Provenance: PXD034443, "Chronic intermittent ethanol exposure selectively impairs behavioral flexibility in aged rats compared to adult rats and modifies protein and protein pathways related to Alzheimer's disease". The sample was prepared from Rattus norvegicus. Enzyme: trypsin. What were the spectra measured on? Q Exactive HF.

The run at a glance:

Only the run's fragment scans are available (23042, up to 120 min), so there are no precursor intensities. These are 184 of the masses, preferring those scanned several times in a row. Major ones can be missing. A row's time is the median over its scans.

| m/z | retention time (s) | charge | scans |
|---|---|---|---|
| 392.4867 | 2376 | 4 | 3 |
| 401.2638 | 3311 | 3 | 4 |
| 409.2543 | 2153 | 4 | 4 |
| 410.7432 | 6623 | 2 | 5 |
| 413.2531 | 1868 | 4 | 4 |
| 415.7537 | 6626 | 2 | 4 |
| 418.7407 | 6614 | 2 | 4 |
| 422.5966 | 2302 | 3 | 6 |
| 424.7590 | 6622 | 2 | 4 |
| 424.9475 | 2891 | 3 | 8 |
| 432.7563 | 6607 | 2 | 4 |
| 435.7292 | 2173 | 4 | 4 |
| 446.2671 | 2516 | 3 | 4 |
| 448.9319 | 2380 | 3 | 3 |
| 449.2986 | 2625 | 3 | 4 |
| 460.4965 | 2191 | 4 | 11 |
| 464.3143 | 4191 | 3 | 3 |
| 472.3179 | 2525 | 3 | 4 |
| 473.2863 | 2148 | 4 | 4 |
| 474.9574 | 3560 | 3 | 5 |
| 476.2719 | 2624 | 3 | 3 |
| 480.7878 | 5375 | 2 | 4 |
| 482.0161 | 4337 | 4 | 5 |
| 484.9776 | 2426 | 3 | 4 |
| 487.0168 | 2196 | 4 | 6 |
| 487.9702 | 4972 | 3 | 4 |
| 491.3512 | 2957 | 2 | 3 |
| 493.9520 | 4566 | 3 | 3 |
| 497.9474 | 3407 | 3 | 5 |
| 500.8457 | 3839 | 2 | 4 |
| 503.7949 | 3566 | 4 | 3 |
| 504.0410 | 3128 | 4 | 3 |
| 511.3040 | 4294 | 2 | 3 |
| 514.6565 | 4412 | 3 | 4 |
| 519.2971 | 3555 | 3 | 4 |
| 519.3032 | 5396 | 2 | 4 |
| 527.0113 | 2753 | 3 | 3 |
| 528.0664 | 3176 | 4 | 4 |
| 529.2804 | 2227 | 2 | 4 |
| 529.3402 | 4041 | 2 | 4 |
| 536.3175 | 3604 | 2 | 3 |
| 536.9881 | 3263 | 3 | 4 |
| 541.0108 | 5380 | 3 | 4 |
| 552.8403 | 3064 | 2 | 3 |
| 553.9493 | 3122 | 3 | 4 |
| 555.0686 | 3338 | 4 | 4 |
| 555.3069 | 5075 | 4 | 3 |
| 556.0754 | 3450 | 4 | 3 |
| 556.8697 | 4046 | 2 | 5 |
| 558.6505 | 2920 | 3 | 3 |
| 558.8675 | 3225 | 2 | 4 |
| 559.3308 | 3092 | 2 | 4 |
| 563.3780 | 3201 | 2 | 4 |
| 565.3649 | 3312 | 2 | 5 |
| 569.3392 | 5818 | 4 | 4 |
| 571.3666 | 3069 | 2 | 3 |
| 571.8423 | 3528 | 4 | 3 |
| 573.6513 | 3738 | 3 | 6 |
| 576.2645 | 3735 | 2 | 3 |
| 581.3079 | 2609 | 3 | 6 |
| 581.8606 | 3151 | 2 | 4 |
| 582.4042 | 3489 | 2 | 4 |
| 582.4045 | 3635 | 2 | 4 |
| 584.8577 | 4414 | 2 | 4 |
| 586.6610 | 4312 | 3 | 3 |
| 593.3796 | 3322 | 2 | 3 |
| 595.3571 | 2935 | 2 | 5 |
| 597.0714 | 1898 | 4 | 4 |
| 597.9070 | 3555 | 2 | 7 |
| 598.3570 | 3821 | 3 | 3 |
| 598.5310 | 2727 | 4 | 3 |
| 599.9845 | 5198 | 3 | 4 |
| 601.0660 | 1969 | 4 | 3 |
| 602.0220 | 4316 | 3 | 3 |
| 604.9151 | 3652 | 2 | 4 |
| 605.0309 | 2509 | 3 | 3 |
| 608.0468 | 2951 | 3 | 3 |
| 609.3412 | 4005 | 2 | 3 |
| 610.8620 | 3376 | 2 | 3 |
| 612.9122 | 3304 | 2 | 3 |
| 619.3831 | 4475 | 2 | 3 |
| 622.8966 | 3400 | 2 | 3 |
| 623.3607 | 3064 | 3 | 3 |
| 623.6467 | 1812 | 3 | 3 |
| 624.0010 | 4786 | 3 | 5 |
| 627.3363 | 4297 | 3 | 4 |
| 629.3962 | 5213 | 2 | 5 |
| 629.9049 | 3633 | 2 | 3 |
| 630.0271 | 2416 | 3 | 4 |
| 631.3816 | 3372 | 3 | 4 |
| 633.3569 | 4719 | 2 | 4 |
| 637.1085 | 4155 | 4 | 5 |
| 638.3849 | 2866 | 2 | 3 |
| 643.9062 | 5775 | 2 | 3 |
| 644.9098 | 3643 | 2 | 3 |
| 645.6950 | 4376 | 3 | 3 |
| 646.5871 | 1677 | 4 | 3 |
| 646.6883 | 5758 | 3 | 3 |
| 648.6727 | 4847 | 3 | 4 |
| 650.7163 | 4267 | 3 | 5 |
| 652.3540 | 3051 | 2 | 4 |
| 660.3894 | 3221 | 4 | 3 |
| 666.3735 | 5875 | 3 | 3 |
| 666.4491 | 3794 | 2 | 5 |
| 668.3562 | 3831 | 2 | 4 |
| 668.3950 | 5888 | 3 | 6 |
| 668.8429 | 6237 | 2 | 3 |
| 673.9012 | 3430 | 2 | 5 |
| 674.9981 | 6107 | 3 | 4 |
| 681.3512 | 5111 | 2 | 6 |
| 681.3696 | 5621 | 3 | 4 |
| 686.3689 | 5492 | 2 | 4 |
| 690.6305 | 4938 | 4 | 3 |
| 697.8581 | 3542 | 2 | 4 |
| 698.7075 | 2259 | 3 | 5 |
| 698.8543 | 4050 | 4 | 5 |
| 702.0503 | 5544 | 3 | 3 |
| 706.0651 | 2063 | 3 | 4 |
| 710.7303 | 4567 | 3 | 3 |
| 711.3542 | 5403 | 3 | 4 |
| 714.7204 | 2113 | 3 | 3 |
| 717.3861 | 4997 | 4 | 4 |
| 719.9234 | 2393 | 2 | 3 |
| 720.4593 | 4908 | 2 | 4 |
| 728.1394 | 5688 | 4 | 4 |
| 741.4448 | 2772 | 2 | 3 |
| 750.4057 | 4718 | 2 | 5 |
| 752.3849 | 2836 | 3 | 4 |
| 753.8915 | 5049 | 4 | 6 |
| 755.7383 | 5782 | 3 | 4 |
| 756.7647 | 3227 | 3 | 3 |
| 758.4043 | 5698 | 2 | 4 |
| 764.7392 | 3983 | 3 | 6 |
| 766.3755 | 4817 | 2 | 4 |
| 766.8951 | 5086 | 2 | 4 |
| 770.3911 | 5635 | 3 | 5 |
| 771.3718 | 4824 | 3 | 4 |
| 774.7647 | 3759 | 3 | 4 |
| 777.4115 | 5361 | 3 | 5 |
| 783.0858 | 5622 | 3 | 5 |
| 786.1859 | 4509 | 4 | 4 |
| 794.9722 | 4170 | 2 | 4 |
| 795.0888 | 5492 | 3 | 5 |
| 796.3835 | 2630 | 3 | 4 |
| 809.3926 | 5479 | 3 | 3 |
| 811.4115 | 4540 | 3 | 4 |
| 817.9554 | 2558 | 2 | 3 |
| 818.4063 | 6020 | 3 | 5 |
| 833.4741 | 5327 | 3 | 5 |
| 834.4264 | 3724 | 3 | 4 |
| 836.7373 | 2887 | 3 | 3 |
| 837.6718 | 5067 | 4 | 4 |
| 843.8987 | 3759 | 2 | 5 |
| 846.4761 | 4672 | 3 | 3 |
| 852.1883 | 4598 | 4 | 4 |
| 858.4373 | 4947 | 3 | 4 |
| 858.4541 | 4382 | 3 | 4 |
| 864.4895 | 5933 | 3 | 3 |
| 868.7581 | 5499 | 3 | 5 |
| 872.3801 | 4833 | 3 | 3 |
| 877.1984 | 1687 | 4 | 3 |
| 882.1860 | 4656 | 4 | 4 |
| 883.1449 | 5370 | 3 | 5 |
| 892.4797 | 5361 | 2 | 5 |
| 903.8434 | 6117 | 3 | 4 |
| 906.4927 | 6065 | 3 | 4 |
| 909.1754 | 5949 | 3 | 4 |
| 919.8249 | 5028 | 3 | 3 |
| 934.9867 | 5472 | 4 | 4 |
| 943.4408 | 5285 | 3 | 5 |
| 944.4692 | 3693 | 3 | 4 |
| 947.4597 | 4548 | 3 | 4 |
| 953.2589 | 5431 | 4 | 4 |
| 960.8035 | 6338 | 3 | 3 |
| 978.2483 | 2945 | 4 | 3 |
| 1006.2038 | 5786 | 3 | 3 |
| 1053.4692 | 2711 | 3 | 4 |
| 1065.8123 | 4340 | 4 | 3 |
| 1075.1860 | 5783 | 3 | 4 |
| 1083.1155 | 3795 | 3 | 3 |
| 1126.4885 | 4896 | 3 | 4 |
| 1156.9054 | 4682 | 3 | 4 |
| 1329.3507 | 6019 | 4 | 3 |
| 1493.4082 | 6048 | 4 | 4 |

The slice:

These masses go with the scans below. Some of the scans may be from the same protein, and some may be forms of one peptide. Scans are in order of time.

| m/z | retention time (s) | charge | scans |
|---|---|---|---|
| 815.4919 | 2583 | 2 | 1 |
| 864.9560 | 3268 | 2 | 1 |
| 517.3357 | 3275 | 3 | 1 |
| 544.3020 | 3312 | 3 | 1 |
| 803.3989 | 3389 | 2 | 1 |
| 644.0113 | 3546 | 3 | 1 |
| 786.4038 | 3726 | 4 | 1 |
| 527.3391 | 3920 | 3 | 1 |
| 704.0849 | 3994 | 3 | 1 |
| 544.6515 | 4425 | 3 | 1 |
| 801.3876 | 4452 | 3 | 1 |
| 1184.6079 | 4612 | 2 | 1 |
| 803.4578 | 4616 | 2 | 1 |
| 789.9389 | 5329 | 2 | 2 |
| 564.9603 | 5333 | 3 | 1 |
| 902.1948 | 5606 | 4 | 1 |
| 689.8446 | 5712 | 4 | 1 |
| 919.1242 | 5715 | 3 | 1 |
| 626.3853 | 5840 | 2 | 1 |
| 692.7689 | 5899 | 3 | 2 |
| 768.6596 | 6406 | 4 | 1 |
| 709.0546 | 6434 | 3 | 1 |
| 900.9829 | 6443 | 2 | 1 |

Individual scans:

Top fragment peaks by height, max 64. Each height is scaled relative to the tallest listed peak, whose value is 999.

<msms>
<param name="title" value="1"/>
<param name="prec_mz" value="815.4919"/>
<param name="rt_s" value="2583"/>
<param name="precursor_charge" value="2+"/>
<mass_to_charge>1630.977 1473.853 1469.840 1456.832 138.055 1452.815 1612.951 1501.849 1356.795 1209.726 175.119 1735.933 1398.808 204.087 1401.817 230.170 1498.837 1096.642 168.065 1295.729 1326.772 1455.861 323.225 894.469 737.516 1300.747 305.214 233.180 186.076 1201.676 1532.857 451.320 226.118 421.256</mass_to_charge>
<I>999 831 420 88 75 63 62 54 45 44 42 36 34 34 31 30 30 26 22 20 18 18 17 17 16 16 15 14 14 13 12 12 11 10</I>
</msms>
Marked peaks: 175.119: y1; 421.256: y3; 737.516: b1; 1096.642: b4; 1209.726: b5; 1356.795: b6; 1455.861: b7; 305.214: intact tag
Peptide candidates:
1) (+304.21)-K(+304.21)AC(+57.02)QIFVR, strong, 90%

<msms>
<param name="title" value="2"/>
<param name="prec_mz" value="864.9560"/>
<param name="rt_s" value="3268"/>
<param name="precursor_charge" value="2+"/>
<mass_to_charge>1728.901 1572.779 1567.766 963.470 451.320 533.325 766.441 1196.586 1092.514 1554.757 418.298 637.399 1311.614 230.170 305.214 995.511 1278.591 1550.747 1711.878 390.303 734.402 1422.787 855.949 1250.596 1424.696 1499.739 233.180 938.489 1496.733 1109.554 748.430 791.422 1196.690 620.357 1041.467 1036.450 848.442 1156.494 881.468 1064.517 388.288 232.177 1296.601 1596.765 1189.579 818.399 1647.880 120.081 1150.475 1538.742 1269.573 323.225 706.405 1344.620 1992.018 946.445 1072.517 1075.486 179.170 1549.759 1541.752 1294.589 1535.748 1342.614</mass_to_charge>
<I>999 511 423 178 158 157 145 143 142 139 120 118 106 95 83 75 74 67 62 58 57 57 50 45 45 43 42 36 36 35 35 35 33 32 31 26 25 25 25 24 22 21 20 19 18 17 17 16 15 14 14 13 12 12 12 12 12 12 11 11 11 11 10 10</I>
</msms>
Marked peaks: 451.320: y1; 637.399: y2; 766.441: y3; 881.468: y4; 938.489: y5; 995.511: y6; 1109.554: y7; 1196.586: y8; 1311.614: y9; 418.298: b1; 533.325: b2; 620.357: b3; 734.402: b4; 791.422: b5; 848.442: b6; 963.470: b7; 1092.514: b8; 1278.591: b9; 748.430: y3-H2O; 1294.589: y9-NH3; 946.445: b7-NH3; 1075.486: b8-NH3; 390.303: a1; 706.405: a4; 1064.517: a8; 1250.596: a9; 855.949: prec-H2O^2; 1728.901: prec; 305.214: intact tag
Peptide candidates:
1) (+304.21)-IDSNGGDEWK(+304.21), very strong, 99%

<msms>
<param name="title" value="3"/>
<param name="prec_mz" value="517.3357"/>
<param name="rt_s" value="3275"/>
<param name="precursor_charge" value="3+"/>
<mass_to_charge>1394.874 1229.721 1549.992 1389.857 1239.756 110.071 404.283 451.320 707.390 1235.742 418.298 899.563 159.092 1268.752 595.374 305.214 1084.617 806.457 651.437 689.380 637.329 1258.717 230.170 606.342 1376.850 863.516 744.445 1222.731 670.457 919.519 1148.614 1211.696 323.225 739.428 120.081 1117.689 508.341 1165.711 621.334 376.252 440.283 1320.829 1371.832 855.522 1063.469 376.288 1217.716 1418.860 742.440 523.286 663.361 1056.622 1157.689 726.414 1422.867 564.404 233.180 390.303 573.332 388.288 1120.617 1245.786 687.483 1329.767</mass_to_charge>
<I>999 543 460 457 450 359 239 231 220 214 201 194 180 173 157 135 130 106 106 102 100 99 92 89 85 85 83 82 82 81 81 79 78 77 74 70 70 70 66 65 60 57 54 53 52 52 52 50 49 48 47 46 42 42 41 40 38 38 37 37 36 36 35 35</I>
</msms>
Marked peaks: 451.320: y1; 564.404: y2; 651.437: y3; 863.516: y5; 418.298: b1; 687.483: b3; 899.563: b5; 670.457: b3-NH3; 390.303: a1; 1549.992: prec; 305.214: intact tag
Peptide candidates:
1) (+304.21)-LLRPN(+0.98)SLK(+304.21), moderate, 75%
2) another sequence or form, very weak, 25%

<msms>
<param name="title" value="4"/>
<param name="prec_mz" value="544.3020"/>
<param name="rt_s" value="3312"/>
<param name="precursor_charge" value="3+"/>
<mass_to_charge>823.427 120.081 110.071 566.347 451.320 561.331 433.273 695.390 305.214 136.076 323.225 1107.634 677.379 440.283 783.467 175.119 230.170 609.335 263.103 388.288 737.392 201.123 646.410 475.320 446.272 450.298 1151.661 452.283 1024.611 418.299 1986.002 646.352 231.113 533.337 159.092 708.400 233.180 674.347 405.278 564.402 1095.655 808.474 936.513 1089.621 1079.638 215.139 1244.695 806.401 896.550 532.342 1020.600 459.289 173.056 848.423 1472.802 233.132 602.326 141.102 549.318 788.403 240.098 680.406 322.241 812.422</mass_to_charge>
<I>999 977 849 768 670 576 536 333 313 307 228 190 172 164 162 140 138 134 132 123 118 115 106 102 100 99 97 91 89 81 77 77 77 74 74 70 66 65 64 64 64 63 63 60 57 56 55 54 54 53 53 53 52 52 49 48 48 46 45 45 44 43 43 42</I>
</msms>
Marked peaks: 451.320: y1; 566.347: y2; 695.390: y3; 808.474: y4; 433.273: b1; 561.331: b2; 708.400: b3; 823.427: b4; 936.513: b5; 549.318: y2-NH3; 677.379: y3-H2O; 806.401: b4-NH3; 405.278: a1; 533.337: a2; 680.406: a3; 263.103: internal FD; 120.081: F immonium; 305.214: intact tag
Peptide candidates:
1) (+304.21)-QQFDLEN(+0.98)K(+304.21), very strong, 99%

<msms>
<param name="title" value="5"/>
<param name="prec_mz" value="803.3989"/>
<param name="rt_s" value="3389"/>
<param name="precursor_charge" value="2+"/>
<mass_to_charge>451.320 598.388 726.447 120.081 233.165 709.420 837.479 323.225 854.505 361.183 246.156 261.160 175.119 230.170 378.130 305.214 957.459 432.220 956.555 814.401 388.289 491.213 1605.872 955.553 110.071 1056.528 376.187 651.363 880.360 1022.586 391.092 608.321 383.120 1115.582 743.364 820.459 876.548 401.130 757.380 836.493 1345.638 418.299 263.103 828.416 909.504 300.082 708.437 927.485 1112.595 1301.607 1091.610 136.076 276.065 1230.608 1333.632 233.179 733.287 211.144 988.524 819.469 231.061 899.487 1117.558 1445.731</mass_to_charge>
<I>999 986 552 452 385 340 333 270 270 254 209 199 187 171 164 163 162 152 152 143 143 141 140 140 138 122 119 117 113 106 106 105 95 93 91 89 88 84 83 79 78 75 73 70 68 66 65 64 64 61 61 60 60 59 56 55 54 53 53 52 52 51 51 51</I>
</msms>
Marked peaks: 451.320: y1; 598.388: y2; 726.447: y3; 854.505: y4; 955.553: y5; 1115.582: y6; 1230.608: y7; 1345.638: y8; 261.160: b2; 376.187: b3; 491.213: b4; 708.437: y3-H2O; 709.420: y3-NH3; 836.493: y4-H2O; 837.479: y4-NH3; 233.165: a2; 231.061: internal DD; 263.103: internal FD; 276.065: internal DC(+57.02); 378.130: internal FDD; 391.092: internal DDC(+57.02); 120.081: F immonium; 305.214: intact tag; 956.555: y5 iso1
Peptide candidates:
1) LFDDC(+57.02)TQQFK(+304.21), very strong, 99%

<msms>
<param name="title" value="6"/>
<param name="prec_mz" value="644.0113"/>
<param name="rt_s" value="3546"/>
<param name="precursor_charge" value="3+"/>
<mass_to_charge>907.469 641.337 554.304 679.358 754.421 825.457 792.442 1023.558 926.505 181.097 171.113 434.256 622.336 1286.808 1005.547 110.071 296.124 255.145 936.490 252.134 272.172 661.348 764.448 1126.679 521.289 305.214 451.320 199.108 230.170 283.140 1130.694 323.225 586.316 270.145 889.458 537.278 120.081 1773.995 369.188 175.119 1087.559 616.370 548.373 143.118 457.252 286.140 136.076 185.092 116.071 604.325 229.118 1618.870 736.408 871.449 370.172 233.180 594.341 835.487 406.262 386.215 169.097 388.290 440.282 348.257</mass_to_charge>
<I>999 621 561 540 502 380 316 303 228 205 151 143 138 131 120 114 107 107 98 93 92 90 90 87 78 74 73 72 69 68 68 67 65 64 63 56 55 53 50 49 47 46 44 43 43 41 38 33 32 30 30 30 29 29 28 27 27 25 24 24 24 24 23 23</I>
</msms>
Marked peaks: 175.119: y1; 272.172: y2; 386.215: y3; 457.252: y4; 554.304: y5; 641.337: y6; 754.421: y7; 825.457: y8; 926.505: y9; 1023.558: y10; 434.256: b1; 521.289: b2; 622.336: b3; 679.358: b4; 792.442: b5; 907.469: b6; 255.145: y2-NH3; 369.188: y3-NH3; 537.278: y5-NH3; 736.408: y7-H2O; 1005.547: y10-H2O; 604.325: b3-H2O; 661.348: b4-H2O; 889.458: b6-H2O; 1087.559: b8-H2O; 406.262: a1; 594.341: a3; 764.448: a5; 143.118: internal GL-CO; 169.097: internal PA; 171.113: internal GL; 181.097: internal PT-H2O; 185.092: internal SP; 199.108: internal PT; 229.118: internal LD; 252.134: internal PTA-H2O; 270.145: internal PTA; 283.140: internal PAN; 286.140: internal GLD; 370.172: internal SPAN; 305.214: intact tag
Peptide candidates:
1) (+304.21)-ESTGLDPTALSPANPR, very strong, 99%

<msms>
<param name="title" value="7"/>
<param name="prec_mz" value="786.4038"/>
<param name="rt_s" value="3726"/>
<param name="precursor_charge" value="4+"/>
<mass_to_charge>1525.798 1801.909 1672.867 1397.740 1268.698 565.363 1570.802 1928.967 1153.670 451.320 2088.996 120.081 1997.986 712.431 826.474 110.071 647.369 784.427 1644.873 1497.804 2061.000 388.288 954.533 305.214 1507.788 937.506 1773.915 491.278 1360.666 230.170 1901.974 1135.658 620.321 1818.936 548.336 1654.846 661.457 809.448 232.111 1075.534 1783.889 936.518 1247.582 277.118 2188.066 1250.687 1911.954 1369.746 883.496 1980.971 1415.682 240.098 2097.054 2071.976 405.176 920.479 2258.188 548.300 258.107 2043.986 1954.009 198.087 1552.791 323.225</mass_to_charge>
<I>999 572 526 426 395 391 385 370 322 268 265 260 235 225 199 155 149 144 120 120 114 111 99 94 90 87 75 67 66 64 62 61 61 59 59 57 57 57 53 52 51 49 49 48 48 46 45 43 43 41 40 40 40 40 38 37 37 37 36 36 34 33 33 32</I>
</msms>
Marked peaks: 451.320: y1; 565.363: y2; 712.431: y3; 826.474: y4; 954.533: y5; 491.278: b2; 620.321: b3; 1153.670: b5; 1268.698: b6; 1397.740: b7; 1525.798: b8; 1672.867: b9; 1801.909: b10; 548.336: y2-NH3; 809.448: y4-NH3; 937.506: y5-NH3; 1135.658: b5-H2O; 1250.687: b6-H2O; 1507.788: b8-H2O; 1654.846: b9-H2O; 1783.889: b10-H2O; 1911.954: b11-H2O; 2071.976: b12-H2O; 1369.746: a7; 1497.804: a8; 1644.873: a9; 1773.915: a10; 240.098: internal EQ-H2O; 258.107: internal EQ; 277.118: internal FE; 405.176: internal EQF; 120.081: F immonium; 305.214: intact tag
Peptide candidates:
1) (+304.21)-ADETK(+304.21)DEQFEQC(+57.02)VQNFNK(+304.21), very strong, 99%

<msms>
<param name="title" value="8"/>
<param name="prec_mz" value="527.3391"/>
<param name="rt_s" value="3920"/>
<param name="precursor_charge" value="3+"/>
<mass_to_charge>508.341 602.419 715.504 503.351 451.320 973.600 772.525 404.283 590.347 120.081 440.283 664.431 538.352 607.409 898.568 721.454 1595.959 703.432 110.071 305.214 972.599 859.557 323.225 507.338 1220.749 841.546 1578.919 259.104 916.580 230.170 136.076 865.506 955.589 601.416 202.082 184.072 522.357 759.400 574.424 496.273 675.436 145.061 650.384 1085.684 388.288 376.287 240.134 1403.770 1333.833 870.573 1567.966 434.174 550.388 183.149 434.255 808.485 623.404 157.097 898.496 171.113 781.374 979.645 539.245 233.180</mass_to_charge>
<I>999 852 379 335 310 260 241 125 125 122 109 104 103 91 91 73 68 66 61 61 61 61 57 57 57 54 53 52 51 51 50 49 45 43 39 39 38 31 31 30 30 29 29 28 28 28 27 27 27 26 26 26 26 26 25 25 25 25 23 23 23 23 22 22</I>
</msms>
Marked peaks: 451.320: y1; 508.341: y2; 607.409: y3; 664.431: y4; 721.454: y5; 808.485: y6; 865.506: y7; 404.283: b1; 503.351: b2; 602.419: b3; 715.504: b4; 772.525: b5; 859.557: b6; 916.580: b7; 973.600: b8; 841.546: b6-H2O; 898.568: b7-H2O; 955.589: b8-H2O; 376.287: a1; 574.424: a3; 145.061: internal GS; 157.097: internal GV; 171.113: internal LG; 184.072: internal GSG-H2O; 202.082: internal GSG; 259.104: internal GSGG; 305.214: intact tag
Peptide candidates:
1) (+304.21)-VVVLGSGGVGK(+304.21), very strong, 99%

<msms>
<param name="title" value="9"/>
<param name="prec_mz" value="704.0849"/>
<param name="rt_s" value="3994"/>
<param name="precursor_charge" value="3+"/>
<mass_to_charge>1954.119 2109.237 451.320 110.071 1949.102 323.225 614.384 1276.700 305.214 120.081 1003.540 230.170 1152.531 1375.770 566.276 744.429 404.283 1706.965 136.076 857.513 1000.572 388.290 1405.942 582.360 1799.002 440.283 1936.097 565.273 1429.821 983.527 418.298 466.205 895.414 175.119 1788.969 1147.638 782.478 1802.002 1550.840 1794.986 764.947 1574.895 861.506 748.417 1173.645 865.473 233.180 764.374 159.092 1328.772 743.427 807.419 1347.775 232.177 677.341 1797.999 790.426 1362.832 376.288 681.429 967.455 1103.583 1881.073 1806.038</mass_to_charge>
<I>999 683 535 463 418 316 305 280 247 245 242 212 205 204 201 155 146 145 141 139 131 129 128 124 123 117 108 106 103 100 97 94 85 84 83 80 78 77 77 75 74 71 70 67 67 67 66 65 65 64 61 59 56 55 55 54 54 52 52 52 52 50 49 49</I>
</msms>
Marked peaks: 451.320: y1; 582.360: y2; 681.429: y3; 782.478: y4; 1706.965: y9; 404.283: b1; 1328.772: b6; 1429.821: b7; 764.947: b8^2; 376.288: a1; 136.076: Y immonium; 305.214: intact tag
Peptide candidates:
1) (+304.21)-VAK(+304.21)EYETVMK(+304.21), very strong, 99%

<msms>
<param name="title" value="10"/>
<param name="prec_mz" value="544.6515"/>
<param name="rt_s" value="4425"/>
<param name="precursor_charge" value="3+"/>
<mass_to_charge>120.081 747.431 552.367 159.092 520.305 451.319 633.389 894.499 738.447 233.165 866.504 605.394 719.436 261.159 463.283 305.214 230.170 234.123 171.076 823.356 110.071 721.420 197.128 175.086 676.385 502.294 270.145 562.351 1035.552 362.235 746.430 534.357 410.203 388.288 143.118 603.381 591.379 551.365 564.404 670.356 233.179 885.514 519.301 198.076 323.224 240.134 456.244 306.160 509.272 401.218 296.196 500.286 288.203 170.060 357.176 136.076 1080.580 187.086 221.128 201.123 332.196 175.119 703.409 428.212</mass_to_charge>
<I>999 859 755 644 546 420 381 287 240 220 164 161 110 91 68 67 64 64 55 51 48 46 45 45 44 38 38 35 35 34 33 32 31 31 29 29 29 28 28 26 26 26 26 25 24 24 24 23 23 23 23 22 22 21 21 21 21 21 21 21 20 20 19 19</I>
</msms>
Marked peaks: 451.319: y1; 552.367: y2; 738.447: y3; 885.514: y4; 500.286: y5^2; 362.235: b1; 463.283: b2; 520.305: b3; 633.389: b4; 747.431: b5; 894.499: b6; 1080.580: b7; 534.357: y2-H2O; 721.420: y3-NH3; 502.294: b3-H2O; 605.394: a4; 719.436: a5; 866.504: a6; 120.081: F immonium; 159.092: W immonium; 305.214: intact tag
Peptide candidates:
1) (+304.21)-GTGINFWTK(+304.21), very strong, 99%

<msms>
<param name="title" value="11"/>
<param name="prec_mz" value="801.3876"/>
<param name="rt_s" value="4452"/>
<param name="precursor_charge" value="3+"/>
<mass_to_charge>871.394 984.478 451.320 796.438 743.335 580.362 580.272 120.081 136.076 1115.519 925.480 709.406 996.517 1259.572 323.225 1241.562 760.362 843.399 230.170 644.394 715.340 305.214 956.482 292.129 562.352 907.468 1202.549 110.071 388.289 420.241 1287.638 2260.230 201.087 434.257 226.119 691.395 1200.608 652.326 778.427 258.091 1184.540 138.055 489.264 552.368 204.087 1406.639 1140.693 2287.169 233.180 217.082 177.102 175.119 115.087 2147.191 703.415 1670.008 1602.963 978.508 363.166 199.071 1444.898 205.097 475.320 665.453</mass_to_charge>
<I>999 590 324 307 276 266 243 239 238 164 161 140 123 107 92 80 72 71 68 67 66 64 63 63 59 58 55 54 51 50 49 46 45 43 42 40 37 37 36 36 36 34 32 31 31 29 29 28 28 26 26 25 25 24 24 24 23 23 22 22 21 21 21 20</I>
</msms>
Marked peaks: 451.320: y1; 580.362: y2; 709.406: y3; 796.438: y4; 925.480: y5; 996.517: y6; 1200.608: y8; 1287.638: y9; 420.241: b1; 580.272: b2; 743.335: b3; 871.394: b4; 984.478: b5; 1115.519: b6; 1202.549: b7; 1259.572: b8; 1406.639: b9; 562.352: y2-H2O; 691.395: y3-H2O; 778.427: y4-H2O; 907.468: y5-H2O; 978.508: y6-H2O; 1184.540: b7-H2O; 1241.562: b8-H2O; 715.340: a3; 843.399: a4; 956.482: a5; 177.102: internal GF-CO; 199.071: internal ES-H2O; 201.087: internal AE; 205.097: internal GF; 217.082: internal ES; 292.129: internal YQ; 363.166: internal SGFA; 120.081: F immonium; 136.076: Y immonium; 305.214: intact tag
Peptide candidates:
1) (+304.21)-DC(+57.02)YQIMSGFAESEEK(+304.21), very strong, 99%

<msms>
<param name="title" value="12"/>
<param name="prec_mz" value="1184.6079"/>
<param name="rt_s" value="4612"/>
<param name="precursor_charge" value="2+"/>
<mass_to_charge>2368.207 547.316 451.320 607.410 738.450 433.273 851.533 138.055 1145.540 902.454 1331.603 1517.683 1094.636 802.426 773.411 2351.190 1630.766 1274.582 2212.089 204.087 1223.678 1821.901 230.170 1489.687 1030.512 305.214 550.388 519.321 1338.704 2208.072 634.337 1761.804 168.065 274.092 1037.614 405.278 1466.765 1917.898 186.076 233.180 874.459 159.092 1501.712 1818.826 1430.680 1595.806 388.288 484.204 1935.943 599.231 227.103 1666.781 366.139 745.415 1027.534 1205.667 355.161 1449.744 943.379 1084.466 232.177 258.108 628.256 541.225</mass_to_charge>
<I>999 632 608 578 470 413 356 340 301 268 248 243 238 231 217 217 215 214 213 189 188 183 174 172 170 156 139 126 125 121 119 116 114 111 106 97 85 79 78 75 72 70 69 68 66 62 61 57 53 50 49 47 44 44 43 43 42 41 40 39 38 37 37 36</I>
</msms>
Marked peaks: 451.320: y1; 550.388: y2; 607.410: y3; 738.450: y4; 851.533: y5; 1037.614: y6; 1094.636: y7; 1223.678: y8; 1338.704: y9; 1466.765: y10; 1595.806: y11; 1821.901: y13; 1935.943: y14; 433.273: b1; 547.316: b2; 773.411: b4; 902.454: b5; 1030.512: b6; 1145.540: b7; 1274.582: b8; 1331.603: b9; 1517.683: b10; 1630.766: b11; 1761.804: b12; 1818.826: b13; 1917.898: b14; 1205.667: y8-H2O; 1449.744: y10-NH3; 405.278: a1; 519.321: a2; 745.415: a4; 874.459: a5; 1489.687: a10; 2368.207: prec; 227.103: internal PE; 258.108: internal EQ; 484.204: internal PEEQ; 599.231: internal PEEQD; 159.092: W immonium; 305.214: intact tag
Peptide candidates:
1) (+304.21)-QNPEEQDEGWLMGVK(+304.21), very strong, 99%

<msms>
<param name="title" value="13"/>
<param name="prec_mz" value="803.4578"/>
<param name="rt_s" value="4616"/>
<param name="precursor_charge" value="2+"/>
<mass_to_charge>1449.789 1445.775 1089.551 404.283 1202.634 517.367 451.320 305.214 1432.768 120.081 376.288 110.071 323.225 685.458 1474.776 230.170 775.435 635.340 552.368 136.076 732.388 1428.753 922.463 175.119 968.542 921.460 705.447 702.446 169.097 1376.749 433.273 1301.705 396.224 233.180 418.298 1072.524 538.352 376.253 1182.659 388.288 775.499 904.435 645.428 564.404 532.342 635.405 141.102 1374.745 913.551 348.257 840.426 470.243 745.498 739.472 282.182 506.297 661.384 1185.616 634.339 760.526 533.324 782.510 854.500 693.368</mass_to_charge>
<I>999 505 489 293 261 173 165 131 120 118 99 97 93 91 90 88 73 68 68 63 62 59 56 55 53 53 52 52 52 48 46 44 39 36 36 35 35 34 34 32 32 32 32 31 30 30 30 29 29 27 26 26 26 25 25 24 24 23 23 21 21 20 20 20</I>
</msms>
Marked peaks: 175.119: y1; 693.368: y6; 921.460: y8; 1089.551: y10; 1202.634: y11; 404.283: b1; 517.367: b2; 685.458: b4; 782.510: b5; 913.551: b6; 904.435: y8-NH3; 1072.524: y10-NH3; 1185.616: y11-NH3; 376.288: a1; 282.182: internal LPA; 470.243: internal PMLQ; 136.076: Y immonium; 305.214: intact tag; 922.463: y8 iso1
Peptide candidates:
1) (+304.21)-VLPAPMLQYGGR, very strong, 99%

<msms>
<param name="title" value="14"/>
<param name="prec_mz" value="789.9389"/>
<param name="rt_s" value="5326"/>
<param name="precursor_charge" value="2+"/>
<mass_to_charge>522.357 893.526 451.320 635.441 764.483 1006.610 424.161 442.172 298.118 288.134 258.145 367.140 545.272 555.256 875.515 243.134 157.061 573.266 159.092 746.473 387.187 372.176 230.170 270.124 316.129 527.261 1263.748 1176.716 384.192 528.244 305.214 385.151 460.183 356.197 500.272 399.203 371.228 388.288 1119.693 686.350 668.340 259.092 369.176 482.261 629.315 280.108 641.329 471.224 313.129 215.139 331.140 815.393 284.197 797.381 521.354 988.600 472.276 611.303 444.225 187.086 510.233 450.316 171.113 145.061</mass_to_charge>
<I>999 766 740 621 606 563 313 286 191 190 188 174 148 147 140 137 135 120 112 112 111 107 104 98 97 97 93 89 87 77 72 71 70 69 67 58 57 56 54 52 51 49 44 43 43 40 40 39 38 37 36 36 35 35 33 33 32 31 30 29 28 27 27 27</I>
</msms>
Marked peaks: 451.320: y1; 522.357: y2; 635.441: y3; 764.483: y4; 893.526: y5; 1006.610: y6; 1119.693: y7; 1176.716: y8; 1263.748: y9; 316.129: b2; 460.183: b4; 573.266: b5; 686.350: b6; 815.393: b7; 746.473: y4-H2O; 875.515: y5-H2O; 988.600: y6-H2O; 298.118: b2-H2O; 385.151: b3-H2O; 442.172: b4-H2O; 555.256: b5-H2O; 668.340: b6-H2O; 797.381: b7-H2O; 288.134: a2; 545.272: a5; 145.061: internal SG; 171.113: internal GL; 215.139: internal LE-CO; 243.134: internal LE; 258.145: internal SGL; 259.092: internal EE; 284.197: internal GLL; 313.129: internal WSG-H2O; 331.140: internal WSG; 371.228: internal SGLL; 372.176: internal LEE; 444.225: internal WSGL; 159.092: W immonium; 305.214: intact tag
Peptide candidates:
1) EWSGLLEELAK(+304.21), very strong, 99%

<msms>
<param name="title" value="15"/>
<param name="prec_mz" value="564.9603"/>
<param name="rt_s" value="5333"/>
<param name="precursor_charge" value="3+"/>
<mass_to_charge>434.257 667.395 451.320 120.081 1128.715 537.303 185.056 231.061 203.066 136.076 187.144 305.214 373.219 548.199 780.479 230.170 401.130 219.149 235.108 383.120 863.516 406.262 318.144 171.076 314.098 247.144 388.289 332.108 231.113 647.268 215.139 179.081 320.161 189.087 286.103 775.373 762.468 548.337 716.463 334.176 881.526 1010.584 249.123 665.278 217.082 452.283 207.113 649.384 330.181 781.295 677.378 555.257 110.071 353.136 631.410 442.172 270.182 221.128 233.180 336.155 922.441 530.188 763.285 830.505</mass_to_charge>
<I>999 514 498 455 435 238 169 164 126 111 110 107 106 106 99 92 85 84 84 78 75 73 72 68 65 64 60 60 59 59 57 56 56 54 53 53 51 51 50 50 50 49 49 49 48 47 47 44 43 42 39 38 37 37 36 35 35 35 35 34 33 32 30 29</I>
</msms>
Marked peaks: 451.320: y1; 667.395: y3; 780.479: y4; 881.526: y5; 231.061: b2; 332.108: b3; 665.278: b6; 548.337: y2-H2O; 649.384: y3-H2O; 762.468: y4-H2O; 863.516: y5-H2O; 1010.584: y6-H2O; 314.098: b3-H2O; 401.130: b4-H2O; 548.199: b5-H2O; 647.268: b6-H2O; 203.066: a2; 318.144: internal TSF-H2O; 334.176: internal SFV; 336.155: internal TSF; 120.081: F immonium; 305.214: intact tag
Peptide candidates:
1) DDTSFVFTLTDK(+304.21), very strong, 99%

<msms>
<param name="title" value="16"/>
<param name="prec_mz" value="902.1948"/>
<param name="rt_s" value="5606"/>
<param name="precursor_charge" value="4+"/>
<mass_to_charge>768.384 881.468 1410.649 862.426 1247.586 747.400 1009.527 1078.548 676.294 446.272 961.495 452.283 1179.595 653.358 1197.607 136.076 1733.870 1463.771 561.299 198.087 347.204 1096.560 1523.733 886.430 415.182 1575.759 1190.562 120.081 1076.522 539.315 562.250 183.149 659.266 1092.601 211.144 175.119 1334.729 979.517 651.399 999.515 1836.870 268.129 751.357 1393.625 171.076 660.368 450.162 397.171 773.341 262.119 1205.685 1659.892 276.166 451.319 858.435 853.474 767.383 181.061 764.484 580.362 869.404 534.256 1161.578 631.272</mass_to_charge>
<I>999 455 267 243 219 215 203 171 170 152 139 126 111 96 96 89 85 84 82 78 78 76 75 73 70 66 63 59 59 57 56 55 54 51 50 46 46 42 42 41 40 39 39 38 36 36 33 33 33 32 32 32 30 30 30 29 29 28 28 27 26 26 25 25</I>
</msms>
Marked peaks: 175.119: y1; 276.166: y2; 347.204: y3; 446.272: y4; 561.299: y5; 660.368: y6; 747.400: y7; 862.426: y8; 961.495: y9; 1076.522: y10; 1190.562: y11; 1247.586: y12; 1410.649: y13; 1523.733: y14; 1733.870: y16; 452.283: b1; 539.315: b2; 653.358: b3; 768.384: b4; 881.468: b5; 1009.527: b6; 1096.560: b7; 1197.607: b8; 1393.625: y13-NH3; 858.435: y16-H2O^2; 751.357: b4-NH3; 1078.548: b7-H2O; 1179.595: b8-H2O; 853.474: a5; 183.149: internal PL-CO; 211.144: internal PL; 262.119: internal FN; 415.182: internal PSTE; 450.162: internal YGND; 562.250: internal PSTEF; 676.294: internal PSTEFN; 120.081: F immonium; 136.076: Y immonium
Peptide candidates:
1) (+304.21)-FSNDLQSTPSTEFNPLIYGNDVDSVDVATR, very strong, 99%
Probable second peptide in the scan: (+304.21)-HPDEPVLLEEPVVLALAEK(+304.21), charge 3, m/z 902.86; its peaks: 451.319: y1; 580.362: y2; 651.399: y3; 764.484: y4; 979.517: b6; 1092.601: b7; 1205.685: b8; 1334.729: b9; 1463.771: b10; 1659.892: b12

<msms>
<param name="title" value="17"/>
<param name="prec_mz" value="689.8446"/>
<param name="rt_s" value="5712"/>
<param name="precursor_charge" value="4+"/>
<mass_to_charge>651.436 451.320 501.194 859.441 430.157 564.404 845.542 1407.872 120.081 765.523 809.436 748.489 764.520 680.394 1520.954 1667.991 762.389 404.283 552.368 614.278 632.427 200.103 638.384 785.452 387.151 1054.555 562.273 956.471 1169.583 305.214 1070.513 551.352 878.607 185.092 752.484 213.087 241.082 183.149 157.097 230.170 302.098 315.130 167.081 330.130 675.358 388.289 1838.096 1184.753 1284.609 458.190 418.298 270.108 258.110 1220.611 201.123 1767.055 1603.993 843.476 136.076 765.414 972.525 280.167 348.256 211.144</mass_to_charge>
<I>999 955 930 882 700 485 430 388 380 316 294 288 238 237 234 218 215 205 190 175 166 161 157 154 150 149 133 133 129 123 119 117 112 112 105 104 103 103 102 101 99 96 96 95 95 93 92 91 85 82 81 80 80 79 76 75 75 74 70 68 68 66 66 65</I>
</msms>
Marked peaks: 562.273: y4; 675.358: y5; 762.389: y6; 859.441: y7; 972.525: y8; 404.283: b1; 551.352: b2; 680.394: b3; 809.436: b4; 956.471: b5; 1070.513: b6; 1169.583: b7; 1284.609: b8; 1220.611: b8-CH4SO; 387.151: internal QEE; 120.081: F immonium; 305.214: intact tag
Peptide candidates:
1) (+304.21)-VFEEM(+15.99)NVDLQEELPSLWNSR isolated at M+1, very strong, 99%

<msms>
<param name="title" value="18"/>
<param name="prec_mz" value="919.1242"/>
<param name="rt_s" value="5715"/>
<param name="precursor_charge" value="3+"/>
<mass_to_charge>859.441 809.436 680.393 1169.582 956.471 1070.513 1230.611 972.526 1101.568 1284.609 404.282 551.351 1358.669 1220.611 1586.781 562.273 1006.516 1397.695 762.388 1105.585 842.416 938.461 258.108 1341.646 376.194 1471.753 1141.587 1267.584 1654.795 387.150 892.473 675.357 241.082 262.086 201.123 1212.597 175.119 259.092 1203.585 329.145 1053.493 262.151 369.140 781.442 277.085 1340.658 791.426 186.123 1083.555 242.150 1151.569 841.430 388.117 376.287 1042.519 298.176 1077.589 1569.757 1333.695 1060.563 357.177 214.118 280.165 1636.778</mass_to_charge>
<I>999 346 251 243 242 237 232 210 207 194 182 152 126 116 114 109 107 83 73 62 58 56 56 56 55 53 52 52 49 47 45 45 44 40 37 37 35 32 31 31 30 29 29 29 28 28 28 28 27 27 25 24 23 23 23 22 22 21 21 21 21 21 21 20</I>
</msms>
Marked peaks: 175.119: y1; 262.151: y2; 376.194: y3; 562.273: y4; 675.357: y5; 762.388: y6; 859.441: y7; 972.526: y8; 1101.568: y9; 1230.611: y10; 1358.669: y11; 1471.753: y12; 1586.781: y13; 404.282: b1; 551.351: b2; 680.393: b3; 809.436: b4; 956.471: b5; 1070.513: b6; 1169.582: b7; 1284.609: b8; 1397.695: b9; 1654.795: b11; 841.430: y7-H2O; 842.416: y7-NH3; 1083.555: y9-H2O; 1212.597: y10-H2O; 1340.658: y11-H2O; 1341.646: y11-NH3; 1569.757: y13-NH3; 791.426: b4-H2O; 892.473: b5-CH4SO; 938.461: b5-H2O; 1006.516: b6-CH4SO; 1053.493: b6-NH3; 1105.585: b7-CH4SO; 1151.569: b7-H2O; 1220.611: b8-CH4SO; 1267.584: b8-NH3; 1333.695: b9-CH4SO; 1636.778: b11-H2O; 376.287: a1; 781.442: a4; 1042.519: a6; 1141.587: a7; 186.123: internal NV-CO; 201.123: internal SL; 214.118: internal NV; 241.082: internal EE-H2O; 242.150: internal LQ; 258.108: internal QE; 259.092: internal EE; 262.086: internal M(+15.99)N; 277.085: internal EM(+15.99); 280.165: internal LPS-H2O; 298.176: internal LPS; 329.145: internal NVD; 357.177: internal DLQ; 369.140: internal QEE-H2O; 387.150: internal QEE
Peptide candidates:
1) (+304.21)-VFEEM(+15.99)NVDLQEELPSLWNSR, very strong, 99%

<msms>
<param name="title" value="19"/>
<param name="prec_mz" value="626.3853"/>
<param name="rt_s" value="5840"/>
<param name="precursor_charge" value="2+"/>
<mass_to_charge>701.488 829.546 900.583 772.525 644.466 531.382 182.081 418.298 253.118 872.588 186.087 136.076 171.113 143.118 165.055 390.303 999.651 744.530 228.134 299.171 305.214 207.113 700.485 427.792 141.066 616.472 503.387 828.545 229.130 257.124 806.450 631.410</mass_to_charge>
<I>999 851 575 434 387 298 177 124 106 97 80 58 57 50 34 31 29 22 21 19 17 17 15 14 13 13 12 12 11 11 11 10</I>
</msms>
Marked peaks: -
Peptide candidates: no peptide assigned

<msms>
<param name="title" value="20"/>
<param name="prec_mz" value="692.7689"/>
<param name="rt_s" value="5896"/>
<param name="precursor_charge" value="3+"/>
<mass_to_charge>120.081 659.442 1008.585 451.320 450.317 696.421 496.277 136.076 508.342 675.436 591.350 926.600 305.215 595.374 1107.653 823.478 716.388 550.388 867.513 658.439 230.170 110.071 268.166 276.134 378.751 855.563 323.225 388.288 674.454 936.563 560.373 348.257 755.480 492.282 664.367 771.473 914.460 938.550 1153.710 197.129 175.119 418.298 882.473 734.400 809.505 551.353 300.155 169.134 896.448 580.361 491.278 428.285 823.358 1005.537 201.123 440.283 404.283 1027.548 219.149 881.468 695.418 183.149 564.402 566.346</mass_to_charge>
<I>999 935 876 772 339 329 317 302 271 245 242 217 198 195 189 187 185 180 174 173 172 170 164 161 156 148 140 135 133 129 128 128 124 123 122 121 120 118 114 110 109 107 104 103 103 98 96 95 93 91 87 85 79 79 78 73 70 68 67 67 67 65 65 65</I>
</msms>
Marked peaks: 451.320: y1; 508.342: y2; 595.374: y3; 696.421: y4; 809.505: y5; 404.283: b1; 560.373: b3; 659.442: b4; 855.563: b6; 926.600: b7; 268.166: internal PVA; 300.155: internal ALD; 496.277: internal PVALD; 305.215: intact tag
Peptide candidates:
1) (+304.21)-VVGVPVALDLITSGK(+304.21), very strong, 99%

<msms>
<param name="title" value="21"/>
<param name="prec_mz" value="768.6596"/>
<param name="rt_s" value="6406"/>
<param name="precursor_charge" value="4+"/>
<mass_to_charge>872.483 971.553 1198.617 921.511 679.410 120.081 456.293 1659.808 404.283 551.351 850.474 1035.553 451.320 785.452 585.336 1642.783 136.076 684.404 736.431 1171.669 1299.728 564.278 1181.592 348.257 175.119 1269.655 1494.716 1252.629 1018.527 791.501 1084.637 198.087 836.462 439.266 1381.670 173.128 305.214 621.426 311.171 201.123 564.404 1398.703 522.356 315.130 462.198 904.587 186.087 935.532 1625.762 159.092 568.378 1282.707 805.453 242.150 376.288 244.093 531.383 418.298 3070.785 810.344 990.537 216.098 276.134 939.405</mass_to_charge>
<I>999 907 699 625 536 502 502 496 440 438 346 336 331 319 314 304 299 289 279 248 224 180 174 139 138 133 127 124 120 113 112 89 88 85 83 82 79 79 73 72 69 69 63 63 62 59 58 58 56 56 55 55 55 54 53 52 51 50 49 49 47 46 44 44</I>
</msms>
Marked peaks: 175.119: y1; 456.293: y4; 585.336: y5; 684.404: y6; 785.452: y7; 872.483: y8; 971.553: y9; 1084.637: y10; 1171.669: y11; 1299.728: y12; 404.283: b1; 551.351: b2; 679.410: b3; 736.431: b4; 850.474: b5; 921.511: b6; 1035.553: b7; 1198.617: b8; 1269.655: b9; 1398.703: b10; 1659.808: b12; 439.266: y4-NH3; 1282.707: y12-NH3; 1018.527: b7-NH3; 1181.592: b8-NH3; 1252.629: b9-NH3; 1381.670: b10-NH3; 1642.783: b12-NH3; 376.288: a1; 173.128: internal SI-CO; 186.087: internal QG; 198.087: internal QS-H2O; 201.123: internal SI; 216.098: internal QS; 242.150: internal IQ; 244.093: internal EN; 276.134: internal FQ; 315.130: internal AEN; 462.198: internal AENF; 120.081: F immonium; 136.076: Y immonium; 305.214: intact tag
Peptide candidates:
1) (+304.21)-VFQGNANYAENFIQSIVSTVEPALR, very strong, 99%

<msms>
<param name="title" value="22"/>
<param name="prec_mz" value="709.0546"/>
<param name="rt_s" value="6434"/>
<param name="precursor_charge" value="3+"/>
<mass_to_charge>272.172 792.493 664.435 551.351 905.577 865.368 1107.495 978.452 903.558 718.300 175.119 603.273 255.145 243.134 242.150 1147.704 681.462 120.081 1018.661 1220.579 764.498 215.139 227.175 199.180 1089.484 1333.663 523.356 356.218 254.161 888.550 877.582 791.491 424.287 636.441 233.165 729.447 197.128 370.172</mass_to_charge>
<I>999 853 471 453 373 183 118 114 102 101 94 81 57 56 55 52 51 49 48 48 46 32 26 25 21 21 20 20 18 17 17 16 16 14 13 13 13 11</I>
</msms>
Marked peaks: 175.119: y1; 272.172: y2; 603.273: y5; 718.300: y6; 865.368: y7; 978.452: y8; 1107.495: y9; 1220.579: y10; 1333.663: y11; 551.351: b2; 664.435: b3; 792.493: b4; 905.577: b5; 1018.661: b6; 1147.704: b7; 254.161: y2-H2O; 255.145: y2-NH3; 370.172: y3-NH3; 1089.484: y9-H2O; 888.550: b5-NH3; 424.287: a1; 523.356: a2; 636.441: a3; 764.498: a4; 877.582: a5; 199.180: internal LL-CO; 215.139: internal LE-CO; 227.175: internal LL; 242.150: internal LQ; 243.134: internal LE; 356.218: internal LLE; 120.081: F immonium
Peptide candidates:
1) (+304.21)-FVLQLLELFDSEDPR, very strong, 99%

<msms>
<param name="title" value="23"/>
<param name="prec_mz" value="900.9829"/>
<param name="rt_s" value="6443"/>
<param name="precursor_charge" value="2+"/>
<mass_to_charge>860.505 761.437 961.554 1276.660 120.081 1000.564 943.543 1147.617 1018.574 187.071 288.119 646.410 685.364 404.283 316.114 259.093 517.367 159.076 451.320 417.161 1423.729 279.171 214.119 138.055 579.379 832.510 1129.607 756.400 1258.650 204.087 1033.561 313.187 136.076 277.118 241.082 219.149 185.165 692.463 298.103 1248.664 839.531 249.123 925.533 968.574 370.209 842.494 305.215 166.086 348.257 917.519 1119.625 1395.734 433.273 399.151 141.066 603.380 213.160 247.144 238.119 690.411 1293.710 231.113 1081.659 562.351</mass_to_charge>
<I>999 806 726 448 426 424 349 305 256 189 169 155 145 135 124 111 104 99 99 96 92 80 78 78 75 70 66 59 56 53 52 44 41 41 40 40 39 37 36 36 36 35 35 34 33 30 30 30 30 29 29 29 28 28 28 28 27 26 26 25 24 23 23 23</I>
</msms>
Marked peaks: 166.086: y1; 279.171: y2; 404.283: b1; 517.367: b2; 646.410: b3; 761.437: b4; 860.505: b5; 961.554: b6; 1018.574: b7; 1147.617: b8; 1276.660: b9; 1423.729: b10; 842.494: b5-H2O; 943.543: b6-H2O; 1000.564: b7-H2O; 1129.607: b8-H2O; 1258.650: b9-H2O; 832.510: a5; 1119.625: a8; 1248.664: a9; 1395.734: a10; 141.066: internal TG-H2O; 159.076: internal TG; 185.165: internal VL-CO; 187.071: internal GE; 213.160: internal VL; 219.149: internal FV-CO; 241.082: internal EE-H2O; 247.144: internal FV; 249.123: internal EF-CO; 259.093: internal EE; 277.118: internal EF; 288.119: internal TGE; 298.103: internal GEE-H2O; 316.114: internal GEE; 417.161: internal TGEE; 120.081: F immonium; 305.215: intact tag
Peptide candidates:
1) (+304.21)-VLEDVTGEEFVLF, very strong, 99%

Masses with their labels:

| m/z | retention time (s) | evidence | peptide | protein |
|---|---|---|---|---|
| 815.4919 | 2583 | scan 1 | (+304.21)-K(+304.21)AC(+57.02)QIFVR | Hnrnpm |
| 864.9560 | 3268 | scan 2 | (+304.21)-IDSNGGDEWK(+304.21) | Fbxo6 |
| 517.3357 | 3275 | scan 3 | (+304.21)-LLRPN(+0.98)SLK(+304.21) (uncertain) | Madd, if the peptide is right |
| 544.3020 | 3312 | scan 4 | (+304.21)-QQFDLEN(+0.98)K(+304.21) | Pgm1 |
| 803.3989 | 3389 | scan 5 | LFDDC(+57.02)TQQFK(+304.21) | Ppp2r5c |
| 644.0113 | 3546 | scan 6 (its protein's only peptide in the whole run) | (+304.21)-ESTGLDPTALSPANPR | Pitpnm3 (rests on one peptide) |
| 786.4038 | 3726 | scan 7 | (+304.21)-ADETK(+304.21)DEQFEQC(+57.02)VQNFNK(+304.21) | Bin1 |
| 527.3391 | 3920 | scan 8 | (+304.21)-VVVLGSGGVGK(+304.21) | Rap2b |
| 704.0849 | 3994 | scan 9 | (+304.21)-VAK(+304.21)EYETVMK(+304.21) | Cstf3 |
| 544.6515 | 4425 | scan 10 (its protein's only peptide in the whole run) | (+304.21)-GTGINFWTK(+304.21) | Ppp1r12b (rests on one peptide) |
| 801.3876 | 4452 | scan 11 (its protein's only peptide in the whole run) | (+304.21)-DC(+57.02)YQIMSGFAESEEK(+304.21) | Fgd4 (rests on one peptide) |
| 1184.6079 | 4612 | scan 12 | (+304.21)-QNPEEQDEGWLMGVK(+304.21) | Bin1 |
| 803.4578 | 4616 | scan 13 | (+304.21)-VLPAPMLQYGGR | a variant or close relative of Ago1 |
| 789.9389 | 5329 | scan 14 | EWSGLLEELAK(+304.21) | Pfkp |
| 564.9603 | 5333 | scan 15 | DDTSFVFTLTDK(+304.21) | Madd |
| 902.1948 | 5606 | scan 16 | (+304.21)-FSNDLQSTPSTEFNPLIYGNDVDSVDVATR | Madd |
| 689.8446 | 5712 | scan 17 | (+304.21)-VFEEM(+15.99)NVDLQEELPSLWNSR isolated at M+1 | Bin1 |
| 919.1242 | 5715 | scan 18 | (+304.21)-VFEEM(+15.99)NVDLQEELPSLWNSR | Bin1 |
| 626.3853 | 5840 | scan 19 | unlabelled | - |
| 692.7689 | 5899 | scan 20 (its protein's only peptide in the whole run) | (+304.21)-VVGVPVALDLITSGK(+304.21) | Ehhadh (rests on one peptide) |
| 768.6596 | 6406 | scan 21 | (+304.21)-VFQGNANYAENFIQSIVSTVEPALR | Pgm1 |
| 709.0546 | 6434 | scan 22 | (+304.21)-FVLQLLELFDSEDPR | Ppp2r5c |
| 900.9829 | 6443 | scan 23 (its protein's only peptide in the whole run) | (+304.21)-VLEDVTGEEFVLF | Api5 (rests on one peptide) |

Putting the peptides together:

- Scans 4 and 21: 2 peptides of Phosphoglucomutase-1 (Pgm1, P38652). These scans cover residues 28-52 and 173-180 of its 562 residues.
- Scans 5 and 22: 2 peptides of Serine/threonine-protein phosphatase 2A 56 kDa regulatory subunit (Ppp2r5c, A0A8I6A0C3). These scans cover residues 163-177 and 404-413 of its 524 residues.
- Scans 7, 12, 17 and 18: 3 peptides of Myc box-dependent-interacting protein 1 (Bin1, O08839). These scans cover residues 36-53, 215-234 and 548-562 of its 588 residues.
- Scans 15 and 16: 2 peptides of MAP kinase-activating death domain protein (Madd, O08873). These scans cover residues 72-83 and 460-489 of its 1602 residues. Scan 3 may belong here too.